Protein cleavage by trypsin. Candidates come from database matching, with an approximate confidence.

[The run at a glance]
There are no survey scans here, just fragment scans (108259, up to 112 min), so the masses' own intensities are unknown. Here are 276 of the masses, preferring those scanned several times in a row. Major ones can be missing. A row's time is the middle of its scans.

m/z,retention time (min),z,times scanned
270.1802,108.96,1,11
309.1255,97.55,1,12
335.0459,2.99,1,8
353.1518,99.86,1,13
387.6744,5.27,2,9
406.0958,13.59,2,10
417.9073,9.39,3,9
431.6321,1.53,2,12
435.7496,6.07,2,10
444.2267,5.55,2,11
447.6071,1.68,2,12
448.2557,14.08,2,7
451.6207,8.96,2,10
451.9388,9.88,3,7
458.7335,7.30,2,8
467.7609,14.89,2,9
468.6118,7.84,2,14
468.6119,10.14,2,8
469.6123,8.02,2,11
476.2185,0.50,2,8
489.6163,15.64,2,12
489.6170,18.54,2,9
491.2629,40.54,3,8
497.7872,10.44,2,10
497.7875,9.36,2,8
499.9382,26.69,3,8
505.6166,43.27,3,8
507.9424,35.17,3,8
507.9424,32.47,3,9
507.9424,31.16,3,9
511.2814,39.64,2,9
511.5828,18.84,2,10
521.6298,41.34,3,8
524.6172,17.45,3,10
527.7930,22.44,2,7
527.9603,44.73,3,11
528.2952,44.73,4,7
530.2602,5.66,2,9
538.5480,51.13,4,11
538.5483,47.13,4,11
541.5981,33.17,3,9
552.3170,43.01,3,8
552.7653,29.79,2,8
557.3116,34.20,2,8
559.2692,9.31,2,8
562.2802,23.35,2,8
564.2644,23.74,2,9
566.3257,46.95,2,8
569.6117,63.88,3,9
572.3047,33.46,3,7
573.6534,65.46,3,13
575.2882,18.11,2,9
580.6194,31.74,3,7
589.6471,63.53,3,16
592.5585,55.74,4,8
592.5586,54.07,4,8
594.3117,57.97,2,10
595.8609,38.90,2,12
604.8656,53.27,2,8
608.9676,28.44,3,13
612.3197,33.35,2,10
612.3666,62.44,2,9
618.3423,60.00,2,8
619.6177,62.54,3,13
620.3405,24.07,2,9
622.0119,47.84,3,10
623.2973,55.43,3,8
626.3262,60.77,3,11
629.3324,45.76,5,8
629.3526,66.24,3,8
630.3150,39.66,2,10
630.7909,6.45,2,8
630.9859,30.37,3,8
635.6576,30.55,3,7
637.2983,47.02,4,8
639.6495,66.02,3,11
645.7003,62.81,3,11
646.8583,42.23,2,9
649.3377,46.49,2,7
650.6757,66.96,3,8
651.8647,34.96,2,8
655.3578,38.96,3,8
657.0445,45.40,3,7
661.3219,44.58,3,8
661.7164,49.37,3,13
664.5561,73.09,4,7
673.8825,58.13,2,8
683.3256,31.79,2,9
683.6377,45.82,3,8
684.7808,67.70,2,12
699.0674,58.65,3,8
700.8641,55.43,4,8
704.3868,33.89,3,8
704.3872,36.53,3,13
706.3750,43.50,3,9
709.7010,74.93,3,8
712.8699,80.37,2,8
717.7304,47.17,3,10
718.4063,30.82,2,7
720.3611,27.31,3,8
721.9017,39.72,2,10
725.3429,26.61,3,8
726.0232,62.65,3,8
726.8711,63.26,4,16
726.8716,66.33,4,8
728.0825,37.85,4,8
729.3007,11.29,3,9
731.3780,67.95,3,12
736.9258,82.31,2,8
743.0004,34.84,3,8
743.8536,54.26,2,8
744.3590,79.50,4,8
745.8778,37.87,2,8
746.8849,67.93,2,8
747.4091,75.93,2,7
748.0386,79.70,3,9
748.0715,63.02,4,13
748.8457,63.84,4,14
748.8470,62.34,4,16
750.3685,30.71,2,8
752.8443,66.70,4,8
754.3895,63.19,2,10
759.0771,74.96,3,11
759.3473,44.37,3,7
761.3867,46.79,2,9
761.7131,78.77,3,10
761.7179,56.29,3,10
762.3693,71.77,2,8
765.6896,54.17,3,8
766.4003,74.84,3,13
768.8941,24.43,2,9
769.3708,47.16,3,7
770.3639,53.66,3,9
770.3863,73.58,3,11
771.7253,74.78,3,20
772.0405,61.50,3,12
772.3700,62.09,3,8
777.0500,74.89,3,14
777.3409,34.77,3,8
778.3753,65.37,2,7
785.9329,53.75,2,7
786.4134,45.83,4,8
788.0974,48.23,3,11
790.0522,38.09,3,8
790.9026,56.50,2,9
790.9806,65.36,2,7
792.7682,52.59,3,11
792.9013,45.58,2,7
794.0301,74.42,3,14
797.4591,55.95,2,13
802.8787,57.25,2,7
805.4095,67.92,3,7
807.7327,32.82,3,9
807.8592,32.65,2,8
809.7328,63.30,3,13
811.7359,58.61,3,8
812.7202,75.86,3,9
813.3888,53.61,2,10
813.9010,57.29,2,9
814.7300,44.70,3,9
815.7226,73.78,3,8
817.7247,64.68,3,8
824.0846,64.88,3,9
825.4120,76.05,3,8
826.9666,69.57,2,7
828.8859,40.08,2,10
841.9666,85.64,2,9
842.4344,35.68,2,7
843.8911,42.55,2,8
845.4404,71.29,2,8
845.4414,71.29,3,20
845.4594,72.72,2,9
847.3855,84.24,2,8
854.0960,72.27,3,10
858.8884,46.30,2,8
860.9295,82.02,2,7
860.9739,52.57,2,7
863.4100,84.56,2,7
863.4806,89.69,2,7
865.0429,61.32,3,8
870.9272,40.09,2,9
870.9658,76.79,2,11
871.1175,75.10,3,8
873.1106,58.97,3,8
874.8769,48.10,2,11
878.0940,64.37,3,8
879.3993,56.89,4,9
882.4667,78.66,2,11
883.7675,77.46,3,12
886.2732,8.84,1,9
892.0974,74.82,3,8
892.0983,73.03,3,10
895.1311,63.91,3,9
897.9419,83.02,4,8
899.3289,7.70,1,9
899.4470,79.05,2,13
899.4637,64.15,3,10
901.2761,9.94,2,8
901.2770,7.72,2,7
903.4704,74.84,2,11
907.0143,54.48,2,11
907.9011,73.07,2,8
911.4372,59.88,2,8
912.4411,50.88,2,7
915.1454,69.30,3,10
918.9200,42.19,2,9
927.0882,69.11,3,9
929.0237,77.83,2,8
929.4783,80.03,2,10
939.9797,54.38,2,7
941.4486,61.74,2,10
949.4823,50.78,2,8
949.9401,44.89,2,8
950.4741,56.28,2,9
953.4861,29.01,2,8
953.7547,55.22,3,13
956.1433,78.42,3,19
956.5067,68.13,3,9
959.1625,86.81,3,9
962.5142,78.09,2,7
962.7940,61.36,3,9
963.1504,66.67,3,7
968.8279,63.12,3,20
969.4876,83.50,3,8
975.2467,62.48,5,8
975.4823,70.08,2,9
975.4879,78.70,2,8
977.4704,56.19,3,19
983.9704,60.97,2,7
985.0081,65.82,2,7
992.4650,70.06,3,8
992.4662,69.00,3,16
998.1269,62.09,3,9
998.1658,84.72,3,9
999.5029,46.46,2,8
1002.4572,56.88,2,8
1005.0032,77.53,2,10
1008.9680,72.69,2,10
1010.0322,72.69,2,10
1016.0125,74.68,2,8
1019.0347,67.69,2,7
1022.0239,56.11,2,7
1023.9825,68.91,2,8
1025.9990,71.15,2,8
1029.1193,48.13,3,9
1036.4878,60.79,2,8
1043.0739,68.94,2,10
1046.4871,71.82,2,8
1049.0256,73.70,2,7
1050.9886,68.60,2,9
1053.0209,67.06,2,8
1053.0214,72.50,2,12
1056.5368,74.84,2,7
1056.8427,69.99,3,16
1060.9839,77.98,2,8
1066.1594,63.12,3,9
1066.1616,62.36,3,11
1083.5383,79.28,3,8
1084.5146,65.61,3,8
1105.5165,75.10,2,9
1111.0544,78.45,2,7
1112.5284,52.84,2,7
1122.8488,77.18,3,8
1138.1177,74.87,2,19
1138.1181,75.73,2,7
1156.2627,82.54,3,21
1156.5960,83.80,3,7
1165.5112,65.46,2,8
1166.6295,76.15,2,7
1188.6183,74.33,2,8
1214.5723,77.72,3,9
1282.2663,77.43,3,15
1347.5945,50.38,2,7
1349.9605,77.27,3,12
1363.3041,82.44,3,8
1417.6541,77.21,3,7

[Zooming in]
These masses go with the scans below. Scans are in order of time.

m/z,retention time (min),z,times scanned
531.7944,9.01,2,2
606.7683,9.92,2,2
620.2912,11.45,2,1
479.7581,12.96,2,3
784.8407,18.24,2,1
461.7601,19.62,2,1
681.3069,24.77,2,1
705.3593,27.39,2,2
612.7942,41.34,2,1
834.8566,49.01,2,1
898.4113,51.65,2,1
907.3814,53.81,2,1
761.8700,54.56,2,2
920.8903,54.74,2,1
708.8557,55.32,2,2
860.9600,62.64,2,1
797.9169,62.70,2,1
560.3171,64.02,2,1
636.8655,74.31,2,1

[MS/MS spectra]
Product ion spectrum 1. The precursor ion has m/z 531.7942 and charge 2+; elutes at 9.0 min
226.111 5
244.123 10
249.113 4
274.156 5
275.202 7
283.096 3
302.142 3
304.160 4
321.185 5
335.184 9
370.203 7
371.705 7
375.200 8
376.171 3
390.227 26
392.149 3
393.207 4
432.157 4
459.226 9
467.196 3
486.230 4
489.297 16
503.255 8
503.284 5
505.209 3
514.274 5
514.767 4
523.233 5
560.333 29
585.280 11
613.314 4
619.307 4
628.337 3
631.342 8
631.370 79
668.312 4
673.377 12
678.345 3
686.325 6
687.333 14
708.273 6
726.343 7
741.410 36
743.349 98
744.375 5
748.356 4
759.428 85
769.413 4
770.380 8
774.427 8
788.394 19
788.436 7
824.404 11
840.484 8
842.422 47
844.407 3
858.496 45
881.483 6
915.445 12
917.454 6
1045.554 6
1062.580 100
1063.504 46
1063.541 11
Hits:
1) GFVQAAVDKK (prob. 99%)
Peak annotations: y2 = 275.202 | b3 = 304.160 | int. VQAA = 370.203 | y7-NH3 2+ = 371.705 | int. FVQ = 375.200 | y3 = 390.227 | b5-NH3 = 486.230 | y4 = 489.297 | b5 = 503.255 | y9 2+ = 503.284 | y5 = 560.333 | y6 = 631.370 | y7-H2O = 741.410 | y7 = 759.428 | b8-H2O = 770.380 | b8 = 788.394 | y8-H2O = 840.484 | y8 = 858.496 | parent = 1062.580

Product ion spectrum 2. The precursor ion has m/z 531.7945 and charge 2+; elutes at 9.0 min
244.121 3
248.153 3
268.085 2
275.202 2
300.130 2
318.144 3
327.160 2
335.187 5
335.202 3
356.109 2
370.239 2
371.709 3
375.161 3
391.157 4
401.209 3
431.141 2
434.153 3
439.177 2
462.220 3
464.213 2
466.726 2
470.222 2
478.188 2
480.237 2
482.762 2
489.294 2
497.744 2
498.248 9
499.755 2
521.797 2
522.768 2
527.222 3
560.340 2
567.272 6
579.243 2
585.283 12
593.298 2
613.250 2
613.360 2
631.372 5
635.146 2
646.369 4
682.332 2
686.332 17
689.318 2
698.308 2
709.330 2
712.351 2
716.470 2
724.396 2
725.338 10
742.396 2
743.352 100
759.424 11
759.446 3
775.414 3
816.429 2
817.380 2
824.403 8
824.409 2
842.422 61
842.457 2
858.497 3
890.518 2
Same precursor as scan 1 and at about the same time. The peaks in common include scan 1's y2, y4, y5, y6 and y8.
Hits:
1) GFVQAAVDKK (prob. 90%)
Peak annotations: y2 = 275.202 | y7-NH3 2+ = 371.709 | y4 = 489.294 | y5 = 560.340 | y6-H2O = 613.360 | y6 = 631.372 | y7-NH3 = 742.396 | y7 = 759.446 | y8 = 858.497

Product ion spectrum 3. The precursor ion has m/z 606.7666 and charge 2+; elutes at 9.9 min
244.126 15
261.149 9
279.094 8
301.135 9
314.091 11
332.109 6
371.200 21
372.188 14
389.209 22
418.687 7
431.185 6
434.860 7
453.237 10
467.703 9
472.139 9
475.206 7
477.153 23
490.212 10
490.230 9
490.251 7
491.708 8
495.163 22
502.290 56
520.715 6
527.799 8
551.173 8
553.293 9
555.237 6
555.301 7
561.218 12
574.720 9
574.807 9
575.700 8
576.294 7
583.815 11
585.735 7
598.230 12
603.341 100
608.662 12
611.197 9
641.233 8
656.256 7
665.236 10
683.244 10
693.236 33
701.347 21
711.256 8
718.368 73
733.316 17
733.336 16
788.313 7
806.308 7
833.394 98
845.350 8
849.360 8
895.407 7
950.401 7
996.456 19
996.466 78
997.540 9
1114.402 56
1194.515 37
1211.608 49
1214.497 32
Hits:
1) TDYDDTIQNK (prob. 99%)
Peak annotations: y2-NH3 = 244.126 | y2 = 261.149 | int. DY = 279.094 | y3-H2O = 371.200 | y3-NH3 = 372.188 | y3 = 389.209 | b4-H2O = 477.153 | y8-NH3 2+ = 490.230 | b4 = 495.163 | y4 = 502.290 | y5 = 603.341 | a6 = 683.244 | b6-H2O = 693.236 | y6-NH3 = 701.347 | b6 = 711.256 | y6 = 718.368 | b7-H2O = 806.308 | y7 = 833.394 | y8 = 996.466

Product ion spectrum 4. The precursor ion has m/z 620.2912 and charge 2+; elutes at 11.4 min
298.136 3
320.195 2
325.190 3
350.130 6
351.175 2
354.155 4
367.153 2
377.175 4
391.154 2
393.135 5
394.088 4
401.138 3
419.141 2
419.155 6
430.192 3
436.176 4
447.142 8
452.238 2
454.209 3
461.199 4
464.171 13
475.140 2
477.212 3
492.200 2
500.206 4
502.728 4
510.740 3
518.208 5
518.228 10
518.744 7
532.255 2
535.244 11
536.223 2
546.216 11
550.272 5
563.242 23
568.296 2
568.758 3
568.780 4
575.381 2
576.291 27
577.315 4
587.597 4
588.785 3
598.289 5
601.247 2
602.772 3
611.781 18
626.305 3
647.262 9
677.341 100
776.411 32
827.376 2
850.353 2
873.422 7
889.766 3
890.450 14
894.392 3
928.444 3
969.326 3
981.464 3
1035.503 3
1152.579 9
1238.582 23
Hits:
1) ADYNVTGEAATK (prob. 90%)
Peak annotations: b3 = 350.130 | int. DYN = 393.135 | a4 = 436.176 | b4-NH3 = 447.142 | b4 = 464.171 | y10-NH3 2+ = 518.744 | a5 = 535.244 | b5-NH3 = 546.216 | b5 = 563.242 | y6 = 576.291 | parent-NH3 2+ = 611.781 | b6-NH3 = 647.262 | y7 = 677.341 | y8 = 776.411 | b8 = 850.353 | y9-NH3 = 873.422 | y9 = 890.450 | y10-H2O = 1035.503

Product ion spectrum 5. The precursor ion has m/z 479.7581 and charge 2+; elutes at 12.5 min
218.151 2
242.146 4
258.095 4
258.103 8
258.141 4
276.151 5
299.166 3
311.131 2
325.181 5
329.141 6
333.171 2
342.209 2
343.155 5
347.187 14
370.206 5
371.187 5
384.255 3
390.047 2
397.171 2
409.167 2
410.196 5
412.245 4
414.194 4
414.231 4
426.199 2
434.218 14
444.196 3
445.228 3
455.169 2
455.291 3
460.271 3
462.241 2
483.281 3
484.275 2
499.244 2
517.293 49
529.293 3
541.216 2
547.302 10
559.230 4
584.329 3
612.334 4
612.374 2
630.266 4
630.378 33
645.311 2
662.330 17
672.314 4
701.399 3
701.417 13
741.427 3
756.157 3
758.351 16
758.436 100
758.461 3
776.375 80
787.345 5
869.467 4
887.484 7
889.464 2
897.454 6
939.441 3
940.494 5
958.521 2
Hits:
1) AEGAIGIAEK (prob. 99%)
Peak annotations: int. GAI = 242.146 | b3 = 258.103 | y2-H2O = 258.141 | y2 = 276.151 | int. GAIG = 299.166 | b4-H2O = 311.131 | b4 = 329.141 | y7-H2O 2+ = 342.209 | y3 = 347.187 | int. EGAI = 371.187 | y4 = 460.271 | b6 = 499.244 | y5 = 517.293 | b7 = 612.334 | y6-H2O = 612.374 | y6 = 630.378 | y7 = 701.417 | y8 = 758.436 | y9-H2O = 869.467 | y9 = 887.484

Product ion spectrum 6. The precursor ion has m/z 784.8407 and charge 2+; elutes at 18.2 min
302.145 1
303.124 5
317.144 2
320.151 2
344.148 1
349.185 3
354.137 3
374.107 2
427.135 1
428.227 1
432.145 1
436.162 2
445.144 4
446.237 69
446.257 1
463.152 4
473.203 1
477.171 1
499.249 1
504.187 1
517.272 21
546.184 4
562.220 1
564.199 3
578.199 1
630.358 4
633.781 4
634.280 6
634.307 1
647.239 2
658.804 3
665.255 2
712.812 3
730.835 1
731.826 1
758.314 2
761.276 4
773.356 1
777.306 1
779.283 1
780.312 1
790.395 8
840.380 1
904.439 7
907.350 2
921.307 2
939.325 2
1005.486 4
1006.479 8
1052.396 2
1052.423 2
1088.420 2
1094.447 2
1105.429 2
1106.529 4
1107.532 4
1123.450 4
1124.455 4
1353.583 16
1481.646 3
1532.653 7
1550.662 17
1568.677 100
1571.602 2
Hits:
1) SGASC(+57.02)TTNC(+57.02)LAPMAK (prob. 99%)
Peak annotations: b4 = 303.124 | int. TTN = 317.144 | y3 = 349.185 | y4-H2O = 428.227 | b5-H2O = 445.144 | y4 = 446.237 | b5 = 463.152 | int. C(+57.02)TTN = 477.171 | y5 = 517.272 | b6-H2O = 546.184 | b6 = 564.199 | y6 = 630.358 | y11 2+ = 633.781 | y11 2+ isotope = 634.280 | b7-H2O = 647.239 | b7 = 665.255 | y13 2+ = 712.812 | b8-H2O = 761.276 | y7-NH3 = 773.356 | b8 = 779.283 | y7 = 790.395 | y8 = 904.439 | b9-H2O = 921.307 | b9 = 939.325 | y9 = 1005.486 | b10 = 1052.423 | b11-H2O = 1105.429 | y10 = 1106.529 | y10 isotope = 1107.532 | b11 = 1123.450 | b11 isotope = 1124.455 | y12 = 1353.583 | y14 = 1481.646 | parent = 1568.677

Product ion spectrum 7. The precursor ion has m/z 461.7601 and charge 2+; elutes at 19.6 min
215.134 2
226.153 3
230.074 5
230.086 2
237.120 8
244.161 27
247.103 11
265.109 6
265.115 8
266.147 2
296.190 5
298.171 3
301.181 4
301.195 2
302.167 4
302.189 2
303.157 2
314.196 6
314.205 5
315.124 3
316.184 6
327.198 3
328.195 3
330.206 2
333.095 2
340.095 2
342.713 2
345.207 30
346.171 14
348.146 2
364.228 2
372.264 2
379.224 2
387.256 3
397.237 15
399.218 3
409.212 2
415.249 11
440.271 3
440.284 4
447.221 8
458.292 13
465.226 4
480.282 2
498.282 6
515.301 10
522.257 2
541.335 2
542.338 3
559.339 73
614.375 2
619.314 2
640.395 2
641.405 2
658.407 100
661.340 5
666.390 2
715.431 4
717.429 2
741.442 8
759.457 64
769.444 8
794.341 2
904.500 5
Hits:
1) YTVTITPK (prob. 99%)
Peak annotations: int. TI = 215.134 | y2-H2O = 226.153 | a2 = 237.120 | y2 = 244.161 | b2-H2O = 247.103 | b2 = 265.115 | int. TIT-H2O = 298.171 | int. TVT = 302.167 | int. VTI = 314.205 | int. TIT = 316.184 | y3-H2O = 327.198 | y3 = 345.207 | b3-H2O = 346.171 | int. TVTI = 415.249 | y4-H2O = 440.284 | b4-H2O = 447.221 | y4 = 458.292 | b4 = 465.226 | y5-H2O = 541.335 | y5 = 559.339 | y6-H2O = 640.395 | y6 = 658.407 | b6-H2O = 661.340 | y7-H2O = 741.442 | y7 = 759.457

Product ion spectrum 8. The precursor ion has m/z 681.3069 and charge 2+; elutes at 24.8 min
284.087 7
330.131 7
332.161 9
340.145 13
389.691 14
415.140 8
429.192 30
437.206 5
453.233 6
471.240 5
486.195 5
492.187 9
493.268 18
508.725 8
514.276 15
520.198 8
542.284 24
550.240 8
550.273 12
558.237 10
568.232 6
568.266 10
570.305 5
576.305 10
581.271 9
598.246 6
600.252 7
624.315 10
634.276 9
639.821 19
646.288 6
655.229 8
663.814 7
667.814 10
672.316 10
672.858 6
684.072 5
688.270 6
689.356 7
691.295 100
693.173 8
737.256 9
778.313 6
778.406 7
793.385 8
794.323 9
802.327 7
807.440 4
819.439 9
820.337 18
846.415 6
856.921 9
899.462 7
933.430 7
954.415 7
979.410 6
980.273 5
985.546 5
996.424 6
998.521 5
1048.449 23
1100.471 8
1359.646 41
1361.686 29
Hits:
1) AELDLEGDDATGR (prob. 99%)
Peak annotations: b4 = 429.192 | int. ELDL = 471.240 | b5 = 542.284 | y11 2+ = 581.271 | y6 = 634.276 | y7 = 691.295 | y8-H2O = 802.327 | y8 = 820.337 | y9 = 933.430 | y10 = 1048.449

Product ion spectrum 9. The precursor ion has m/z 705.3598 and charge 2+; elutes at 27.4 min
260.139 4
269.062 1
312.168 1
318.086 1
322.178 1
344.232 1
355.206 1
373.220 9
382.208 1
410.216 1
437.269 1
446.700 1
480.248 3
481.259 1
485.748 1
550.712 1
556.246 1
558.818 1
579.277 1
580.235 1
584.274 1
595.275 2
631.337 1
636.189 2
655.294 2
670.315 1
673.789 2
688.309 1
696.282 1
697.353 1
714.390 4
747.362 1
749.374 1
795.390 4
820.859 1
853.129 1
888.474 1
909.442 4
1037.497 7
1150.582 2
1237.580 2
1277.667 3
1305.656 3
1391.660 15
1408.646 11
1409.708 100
Hits:
1) MKIQNVTDASFR (prob. 99%)
Peak annotations: b2 = 260.139 | y2 = 322.178 | b3-H2O = 355.206 | b3 = 373.220 | y8-NH3 2+ = 446.700 | y4 = 480.248 | y5 = 595.275 | y11-NH3 2+ = 631.337 | b6-NH3 = 697.353 | b6 = 714.390 | y7 = 795.390 | y8 = 909.442 | y9 = 1037.497 | y10 = 1150.582 | parent = 1409.708

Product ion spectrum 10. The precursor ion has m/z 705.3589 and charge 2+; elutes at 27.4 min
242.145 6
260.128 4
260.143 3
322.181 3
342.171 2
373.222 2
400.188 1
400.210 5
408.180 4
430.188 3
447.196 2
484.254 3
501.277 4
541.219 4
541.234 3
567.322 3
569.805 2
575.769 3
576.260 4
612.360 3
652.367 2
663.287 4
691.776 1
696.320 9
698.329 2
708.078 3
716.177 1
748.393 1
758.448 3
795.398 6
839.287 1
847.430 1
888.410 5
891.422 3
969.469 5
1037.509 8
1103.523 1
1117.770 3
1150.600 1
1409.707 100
The same precursor as scan 9 and at about the same time. Shared peaks include that scan's b2, b3, y2, y7, y9 and y10.
Hits:
1) MKIQNVTDASFR (prob. 99%)
Peak annotations: b2 = 260.143 | y2 = 322.181 | b3 = 373.222 | b4-NH3 = 484.254 | b4 = 501.277 | y6 = 696.320 | y7 = 795.398 | y8-H2O = 891.422 | y9 = 1037.509 | y10 = 1150.600 | parent = 1409.707

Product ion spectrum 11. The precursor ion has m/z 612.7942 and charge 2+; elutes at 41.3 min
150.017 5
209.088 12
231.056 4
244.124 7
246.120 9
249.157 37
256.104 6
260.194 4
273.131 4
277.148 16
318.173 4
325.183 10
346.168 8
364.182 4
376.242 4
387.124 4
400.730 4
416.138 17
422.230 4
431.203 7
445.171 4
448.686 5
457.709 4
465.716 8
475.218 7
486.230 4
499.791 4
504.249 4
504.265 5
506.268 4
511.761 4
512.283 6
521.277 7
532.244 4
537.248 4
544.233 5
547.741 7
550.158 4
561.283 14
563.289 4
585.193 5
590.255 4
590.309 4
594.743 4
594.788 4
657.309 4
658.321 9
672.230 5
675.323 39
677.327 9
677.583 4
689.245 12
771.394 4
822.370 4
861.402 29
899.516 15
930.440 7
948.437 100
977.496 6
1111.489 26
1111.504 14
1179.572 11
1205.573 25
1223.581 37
Hits:
1) LYSWNGEDKL (prob. 99%)
Peak annotations: a2 = 249.157 | y2 = 260.194 | b2 = 277.148 | b3-H2O = 346.168 | b3 = 364.182 | int. NGED = 416.138 | y7 2+ = 431.203 | y8-H2O 2+ = 465.716 | y4 = 504.265 | b4-H2O = 532.244 | y9-NH3 2+ = 547.741 | y5 = 561.283 | y6-H2O = 657.309 | y6 = 675.323 | y7 = 861.402 | y8-H2O = 930.440 | y8 = 948.437 | y9 = 1111.504

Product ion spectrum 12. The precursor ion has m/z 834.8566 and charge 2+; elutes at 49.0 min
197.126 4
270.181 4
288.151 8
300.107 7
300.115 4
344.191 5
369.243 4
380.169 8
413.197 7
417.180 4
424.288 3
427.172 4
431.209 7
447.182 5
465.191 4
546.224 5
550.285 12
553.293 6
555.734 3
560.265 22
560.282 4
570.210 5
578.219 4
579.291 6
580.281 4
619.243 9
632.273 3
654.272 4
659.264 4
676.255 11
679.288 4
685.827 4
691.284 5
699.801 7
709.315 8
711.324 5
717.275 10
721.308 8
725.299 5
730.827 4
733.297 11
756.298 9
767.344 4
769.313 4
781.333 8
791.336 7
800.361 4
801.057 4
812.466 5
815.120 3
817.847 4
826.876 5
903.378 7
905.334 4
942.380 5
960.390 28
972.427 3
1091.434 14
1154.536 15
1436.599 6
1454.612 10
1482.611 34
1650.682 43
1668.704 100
Hits:
1) LTDTFMGFHC(+57.02)GNTPA (prob. 99%)
Peak annotations: b2-H2O = 197.126 | y3 = 288.151 | b4-H2O = 413.197 | b4 = 431.209 | int. TDTF = 465.191 | y10 2+ = 546.224 | b5-H2O = 560.265 | y6 = 619.243 | b12 2+ = 691.284 | b6 = 709.315 | b13-NH3 2+ = 733.297 | y7 = 756.298 | y14-H2O 2+ = 769.313 | b14-H2O 2+ = 781.333 | y8 = 903.378 | y9-H2O = 942.380 | y9 = 960.390 | y10 = 1091.434 | y13-H2O = 1436.599 | a13 = 1454.612 | b13 = 1482.611 | parent = 1668.704

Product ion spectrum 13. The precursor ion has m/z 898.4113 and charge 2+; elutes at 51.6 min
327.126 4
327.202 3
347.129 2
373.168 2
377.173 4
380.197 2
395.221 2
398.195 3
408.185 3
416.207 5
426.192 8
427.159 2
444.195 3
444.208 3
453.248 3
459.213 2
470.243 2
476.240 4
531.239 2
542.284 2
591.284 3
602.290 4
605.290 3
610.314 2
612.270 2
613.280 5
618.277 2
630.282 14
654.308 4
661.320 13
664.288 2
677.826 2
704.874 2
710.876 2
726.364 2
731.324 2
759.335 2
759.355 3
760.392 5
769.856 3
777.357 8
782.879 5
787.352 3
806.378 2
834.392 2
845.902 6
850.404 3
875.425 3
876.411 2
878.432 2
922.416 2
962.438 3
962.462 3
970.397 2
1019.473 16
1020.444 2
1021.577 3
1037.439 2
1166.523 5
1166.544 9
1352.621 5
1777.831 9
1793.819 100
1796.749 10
Hits:
1) AGESVWFGSDVGQVSDR (prob. 99%)
Peak annotations: b4-H2O = 327.126 | int. GESV = 373.168 | y3 = 377.173 | b5-H2O = 426.192 | b5 = 444.208 | y4-NH3 = 459.213 | y4 = 476.240 | a6 = 602.290 | b6-H2O = 612.270 | b6 = 630.282 | y6 = 661.320 | b7-H2O = 759.355 | y7 = 760.392 | y14 2+ = 769.856 | b7 = 777.357 | a8 = 806.378 | b8 = 834.392 | y8 = 875.425 | y9 = 962.462 | y10 = 1019.473 | y11 = 1166.544 | y12 = 1352.621

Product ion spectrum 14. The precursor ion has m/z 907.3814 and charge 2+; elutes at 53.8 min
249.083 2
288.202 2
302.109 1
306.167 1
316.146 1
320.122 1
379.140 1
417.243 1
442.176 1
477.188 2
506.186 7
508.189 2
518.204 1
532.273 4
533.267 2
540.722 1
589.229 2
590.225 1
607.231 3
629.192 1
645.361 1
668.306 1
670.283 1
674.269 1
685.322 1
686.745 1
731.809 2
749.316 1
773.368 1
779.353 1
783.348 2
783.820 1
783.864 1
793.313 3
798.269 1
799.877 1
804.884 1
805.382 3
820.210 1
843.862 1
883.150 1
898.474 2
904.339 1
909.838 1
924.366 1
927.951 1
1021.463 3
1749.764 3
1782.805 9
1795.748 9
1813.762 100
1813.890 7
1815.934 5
Hits:
1) M(+15.99)TAGETWESC(+57.02)LDEIR (prob. 99%)
Peak annotations: y2 = 288.202 | b3 = 320.122 | y3 = 417.243 | b5 = 506.186 | y4 = 532.273 | b6-H2O = 589.229 | b6 = 607.231 | y5 = 645.361 | y13 2+ = 783.348 | b7 = 793.313 | y6 = 805.382 | b8-H2O = 904.339 | y8 = 1021.463 | parent = 1813.762

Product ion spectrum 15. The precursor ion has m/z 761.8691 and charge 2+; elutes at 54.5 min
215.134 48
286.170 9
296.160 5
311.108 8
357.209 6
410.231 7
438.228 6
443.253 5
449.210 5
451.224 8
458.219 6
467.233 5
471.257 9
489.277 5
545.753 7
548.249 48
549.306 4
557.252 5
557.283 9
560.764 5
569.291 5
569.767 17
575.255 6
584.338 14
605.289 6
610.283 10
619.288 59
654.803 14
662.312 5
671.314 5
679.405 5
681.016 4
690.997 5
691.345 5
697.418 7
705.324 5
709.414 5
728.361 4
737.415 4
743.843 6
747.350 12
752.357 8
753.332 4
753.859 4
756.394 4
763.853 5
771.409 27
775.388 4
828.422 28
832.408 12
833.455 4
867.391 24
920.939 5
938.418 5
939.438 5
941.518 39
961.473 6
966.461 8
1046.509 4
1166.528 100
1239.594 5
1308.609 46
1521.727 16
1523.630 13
Hits:
1) AFEEKFDVEAAAPV (prob. 99%)
Peak annotations: y2 = 215.134 | y3 = 286.170 | y4 = 357.209 | b9 2+ = 548.249 | y6 = 557.283 | b10-NH3 2+ = 575.255 | b5 = 605.289 | b11-H2O 2+ = 610.283 | b11 2+ = 619.288 | b12 2+ = 654.803 | b6 = 752.357 | b7 = 867.391 | b8 = 966.461 | b10 = 1166.528 | b12 = 1308.609

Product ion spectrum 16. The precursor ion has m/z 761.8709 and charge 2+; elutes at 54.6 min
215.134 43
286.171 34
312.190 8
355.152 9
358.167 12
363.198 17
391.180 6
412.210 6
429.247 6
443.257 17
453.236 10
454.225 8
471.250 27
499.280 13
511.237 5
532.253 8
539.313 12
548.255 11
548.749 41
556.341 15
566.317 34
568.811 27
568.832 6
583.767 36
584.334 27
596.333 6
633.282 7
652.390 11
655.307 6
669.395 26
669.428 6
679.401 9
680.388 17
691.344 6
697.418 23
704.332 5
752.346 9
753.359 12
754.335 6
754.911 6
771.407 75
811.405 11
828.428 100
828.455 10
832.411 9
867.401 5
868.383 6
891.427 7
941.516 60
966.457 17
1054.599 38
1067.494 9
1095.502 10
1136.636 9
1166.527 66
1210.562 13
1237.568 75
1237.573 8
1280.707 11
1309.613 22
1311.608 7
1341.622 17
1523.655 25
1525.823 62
Same precursor as scan 15 and at about the same time. The peaks in common include scan 15's b7, b8, b9 2+, b10 and y3.
Hits:
1) AFEEKFDVEAAAPV (prob. 55%)
Peak annotations: y3 = 286.171 | b9 2+ = 548.255 | b10 2+ = 583.767 | parent-NH3 2+ = 753.359 | b7 = 867.401 | b8 = 966.457 | b9 = 1095.502 | b10 = 1166.527 | b11 = 1237.573

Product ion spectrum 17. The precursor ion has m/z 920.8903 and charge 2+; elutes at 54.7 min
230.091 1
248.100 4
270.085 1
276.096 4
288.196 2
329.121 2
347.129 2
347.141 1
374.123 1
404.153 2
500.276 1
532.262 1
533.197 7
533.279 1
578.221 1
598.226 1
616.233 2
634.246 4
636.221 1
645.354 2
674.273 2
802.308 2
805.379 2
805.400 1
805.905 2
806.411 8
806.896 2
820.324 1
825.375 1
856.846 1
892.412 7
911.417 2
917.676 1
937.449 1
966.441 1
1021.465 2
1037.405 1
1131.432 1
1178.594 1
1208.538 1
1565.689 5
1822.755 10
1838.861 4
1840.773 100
Compared with scan 14, the neutral mass is about 27.02 Da heavier. Recurring here: scan 14's y2, y4, y5, y6 and y8. Shifted by that mass: scan 14's b3 to 347.141, b5 to 533.197, b6 to 634.246, b7 to 820.324.
Hits:
1) (+43.01)-MTAGETWESC(+57.02)LDEIR (prob. 85%)
Peak annotations: a2 = 248.100 | b2 = 276.096 | y2 = 288.196 | b3-H2O = 329.121 | b3 = 347.141 | b4 = 404.153 | y4 = 532.262 | b5 = 533.197 | b6-H2O = 616.233 | b6 = 634.246 | y5 = 645.354 | b7-H2O = 802.308 | y6 = 805.379 | b7 = 820.324 | y7 = 892.412 | y8 = 1021.465 | y13 = 1565.689 | parent = 1840.773

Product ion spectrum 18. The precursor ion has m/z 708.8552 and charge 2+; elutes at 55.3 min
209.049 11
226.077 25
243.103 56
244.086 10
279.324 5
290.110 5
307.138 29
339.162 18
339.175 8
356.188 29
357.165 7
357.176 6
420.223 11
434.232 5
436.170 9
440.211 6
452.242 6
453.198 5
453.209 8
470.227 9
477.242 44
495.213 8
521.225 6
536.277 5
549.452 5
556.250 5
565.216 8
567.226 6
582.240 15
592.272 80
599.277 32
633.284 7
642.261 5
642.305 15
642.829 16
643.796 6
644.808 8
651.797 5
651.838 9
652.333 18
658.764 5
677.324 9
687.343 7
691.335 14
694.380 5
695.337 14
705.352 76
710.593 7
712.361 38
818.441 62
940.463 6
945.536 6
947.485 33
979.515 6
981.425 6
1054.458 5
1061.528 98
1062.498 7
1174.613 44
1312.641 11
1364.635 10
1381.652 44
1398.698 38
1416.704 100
Hits:
1) NQINELIDGIC(+57.02)K (prob. 99%)
Peak annotations: b2-NH3 = 226.077 | b2 = 243.103 | y2-NH3 = 290.110 | y2 = 307.138 | b3-NH3 = 339.162 | b3 = 356.188 | int. INE = 357.176 | y3 = 420.223 | b4-NH3 = 453.209 | b4 = 470.227 | y4 = 477.242 | b5-NH3 = 582.240 | y5 = 592.272 | b5 = 599.277 | y11-H2O 2+ = 642.829 | y11 2+ = 651.838 | y6-H2O = 687.343 | b6-NH3 = 695.337 | y6 = 705.352 | b6 = 712.361 | y7 = 818.441 | b8 = 940.463 | y8 = 947.485 | y9 = 1061.528 | y10 = 1174.613 | parent = 1416.704

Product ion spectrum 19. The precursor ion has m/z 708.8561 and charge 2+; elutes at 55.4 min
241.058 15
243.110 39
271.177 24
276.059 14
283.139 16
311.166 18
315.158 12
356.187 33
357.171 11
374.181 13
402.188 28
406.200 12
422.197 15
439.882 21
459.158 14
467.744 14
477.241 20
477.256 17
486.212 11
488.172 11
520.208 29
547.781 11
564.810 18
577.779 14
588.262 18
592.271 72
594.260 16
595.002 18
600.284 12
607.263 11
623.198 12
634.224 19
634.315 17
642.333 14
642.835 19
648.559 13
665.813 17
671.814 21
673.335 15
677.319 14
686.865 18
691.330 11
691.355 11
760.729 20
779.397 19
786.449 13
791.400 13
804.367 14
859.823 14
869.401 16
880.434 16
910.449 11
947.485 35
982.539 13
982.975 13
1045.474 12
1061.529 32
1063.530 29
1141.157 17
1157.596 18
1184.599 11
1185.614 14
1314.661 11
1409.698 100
Same precursor as scan 18 and at about the same time. Recurring here: that scan's b2, b3, y5, y8 and y9.
Hits:
1) NQINELIDGIC(+57.02)K (prob. 90%)
Peak annotations: b2 = 243.110 | b3 = 356.187 | y4 = 477.256 | y5 = 592.271 | y11-H2O 2+ = 642.835 | y8 = 947.485 | y9 = 1061.529 | y10-NH3 = 1157.596

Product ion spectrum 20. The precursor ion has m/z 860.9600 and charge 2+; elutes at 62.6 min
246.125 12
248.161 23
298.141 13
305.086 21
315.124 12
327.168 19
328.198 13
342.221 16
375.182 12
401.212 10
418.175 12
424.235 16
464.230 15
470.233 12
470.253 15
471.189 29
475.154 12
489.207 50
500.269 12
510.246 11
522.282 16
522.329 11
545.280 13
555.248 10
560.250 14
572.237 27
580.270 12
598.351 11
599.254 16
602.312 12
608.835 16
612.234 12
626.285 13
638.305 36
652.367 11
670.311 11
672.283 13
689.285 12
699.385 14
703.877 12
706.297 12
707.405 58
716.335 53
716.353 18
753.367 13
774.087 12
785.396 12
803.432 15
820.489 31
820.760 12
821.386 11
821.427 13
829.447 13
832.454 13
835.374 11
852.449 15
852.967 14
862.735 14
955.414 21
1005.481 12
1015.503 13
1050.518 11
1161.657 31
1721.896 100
Hits:
1) SGC(+57.02)LAAGVNAINAYIVK (prob. 90%)
Peak annotations: b3 = 305.086 | b4 = 418.175 | b5 = 489.207 | y4 = 522.329 | b6 = 560.250 | b7-H2O = 599.254 | y13 2+ = 652.367 | y6 = 707.405 | b8 = 716.335 | y7 = 820.489 | parent-NH3 2+ = 852.449 | y11 = 1161.657

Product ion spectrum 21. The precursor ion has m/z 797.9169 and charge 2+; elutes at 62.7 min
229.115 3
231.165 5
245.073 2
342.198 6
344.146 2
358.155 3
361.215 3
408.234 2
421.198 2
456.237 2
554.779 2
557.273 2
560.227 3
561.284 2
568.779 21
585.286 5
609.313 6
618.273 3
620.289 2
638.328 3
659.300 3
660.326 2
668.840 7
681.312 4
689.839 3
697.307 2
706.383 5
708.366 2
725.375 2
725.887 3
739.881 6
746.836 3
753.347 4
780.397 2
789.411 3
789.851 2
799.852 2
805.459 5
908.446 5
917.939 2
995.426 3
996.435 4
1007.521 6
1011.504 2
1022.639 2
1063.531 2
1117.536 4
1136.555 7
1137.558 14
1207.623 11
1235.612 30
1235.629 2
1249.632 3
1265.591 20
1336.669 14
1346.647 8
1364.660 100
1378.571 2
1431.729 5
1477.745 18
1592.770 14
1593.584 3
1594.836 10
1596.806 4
Hits:
1) VEAGVLHVSDEVEIV (prob. 99%)
Peak annotations: b2 = 229.115 | y2 = 231.165 | int. DE = 245.073 | y3-H2O = 342.198 | int. DEV = 344.146 | b5 = 456.237 | y10-H2O 2+ = 561.284 | b11 2+ = 568.779 | b12-H2O 2+ = 609.313 | b7 = 706.383 | parent-NH3 2+ = 789.411 | b8 = 805.459 | b10 = 1007.521 | b11 = 1136.555 | a12 = 1207.623 | b12 = 1235.629 | a13 = 1336.669 | b13-H2O = 1346.647 | b13 = 1364.660 | b14 = 1477.745

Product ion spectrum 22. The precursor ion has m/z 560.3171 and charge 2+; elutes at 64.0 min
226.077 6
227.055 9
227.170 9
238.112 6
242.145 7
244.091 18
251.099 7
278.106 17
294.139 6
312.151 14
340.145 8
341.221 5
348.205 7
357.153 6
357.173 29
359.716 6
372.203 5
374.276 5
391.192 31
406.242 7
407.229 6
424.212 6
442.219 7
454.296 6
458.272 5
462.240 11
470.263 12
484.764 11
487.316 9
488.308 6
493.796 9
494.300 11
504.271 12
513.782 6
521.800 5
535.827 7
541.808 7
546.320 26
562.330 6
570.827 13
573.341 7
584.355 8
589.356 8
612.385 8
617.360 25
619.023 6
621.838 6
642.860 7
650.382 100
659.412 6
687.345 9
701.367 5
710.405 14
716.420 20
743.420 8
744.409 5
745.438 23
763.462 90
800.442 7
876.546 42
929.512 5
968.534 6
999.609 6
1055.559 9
Hits:
1) DQLIYNLLK (prob. 65%)
Peak annotations: b2-H2O = 226.077 | b2 = 244.091 | b3-NH3 = 340.145 | b3 = 357.173 | int. IYN = 391.192 | b4 = 470.263 | y4 = 487.316 | y8-NH3 2+ = 494.300 | y5 = 650.382 | y6 = 763.462 | y7 = 876.546

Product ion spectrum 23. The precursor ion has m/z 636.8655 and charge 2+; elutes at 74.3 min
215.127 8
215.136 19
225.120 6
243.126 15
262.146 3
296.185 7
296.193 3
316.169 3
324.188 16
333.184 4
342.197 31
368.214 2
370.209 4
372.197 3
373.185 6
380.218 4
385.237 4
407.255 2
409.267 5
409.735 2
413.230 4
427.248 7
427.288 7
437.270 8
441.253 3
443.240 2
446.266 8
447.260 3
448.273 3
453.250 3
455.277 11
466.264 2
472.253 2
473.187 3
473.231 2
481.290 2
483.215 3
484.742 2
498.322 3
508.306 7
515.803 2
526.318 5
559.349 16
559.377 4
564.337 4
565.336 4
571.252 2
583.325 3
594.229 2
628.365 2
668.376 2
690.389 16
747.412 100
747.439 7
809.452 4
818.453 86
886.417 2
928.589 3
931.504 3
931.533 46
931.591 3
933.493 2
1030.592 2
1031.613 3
Hits:
1) ELVLAGMLLASR (prob. 99%)
Peak annotations: a2 = 215.136 | b2-H2O = 225.120 | y2 = 262.146 | b3-H2O = 324.188 | y3 = 333.184 | b3 = 342.197 | int. LAGM = 373.185 | int. LLAS = 385.237 | y8 2+ = 409.735 | a4 = 427.288 | b4-H2O = 437.270 | y4 = 446.266 | b4 = 455.277 | y9 2+ = 466.264 | a5 = 498.322 | b5-H2O = 508.306 | y10 2+ = 515.803 | b5 = 526.318 | y5 = 559.349 | b6-H2O = 565.336 | parent-NH3 2+ = 628.365 | y6 = 690.389 | y7 = 747.412 | b8-H2O = 809.452 | y8 = 818.453 | y9 = 931.533 | y10 = 1030.592

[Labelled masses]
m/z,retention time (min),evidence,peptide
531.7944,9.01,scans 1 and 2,GFVQAAVDKK
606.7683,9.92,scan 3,TDYDDTIQNK
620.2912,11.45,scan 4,ADYNVTGEAATK
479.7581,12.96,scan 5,AEGAIGIAEK
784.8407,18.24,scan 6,SGASC(+57.02)TTNC(+57.02)LAPMAK
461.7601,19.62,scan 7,YTVTITPK
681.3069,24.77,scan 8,AELDLEGDDATGR
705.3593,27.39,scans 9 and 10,MKIQNVTDASFR
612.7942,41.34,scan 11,LYSWNGEDKL
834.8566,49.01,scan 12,LTDTFMGFHC(+57.02)GNTPA
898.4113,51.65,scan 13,AGESVWFGSDVGQVSDR
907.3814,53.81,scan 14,M(+15.99)TAGETWESC(+57.02)LDEIR
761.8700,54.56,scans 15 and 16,AFEEKFDVEAAAPV
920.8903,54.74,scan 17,(+43.01)-MTAGETWESC(+57.02)LDEIR
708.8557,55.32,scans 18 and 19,NQINELIDGIC(+57.02)K
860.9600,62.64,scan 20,SGC(+57.02)LAAGVNAINAYIVK
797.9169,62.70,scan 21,VEAGVLHVSDEVEIV
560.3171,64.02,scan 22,DQLIYNLLK (uncertain)
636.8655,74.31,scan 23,ELVLAGMLLASR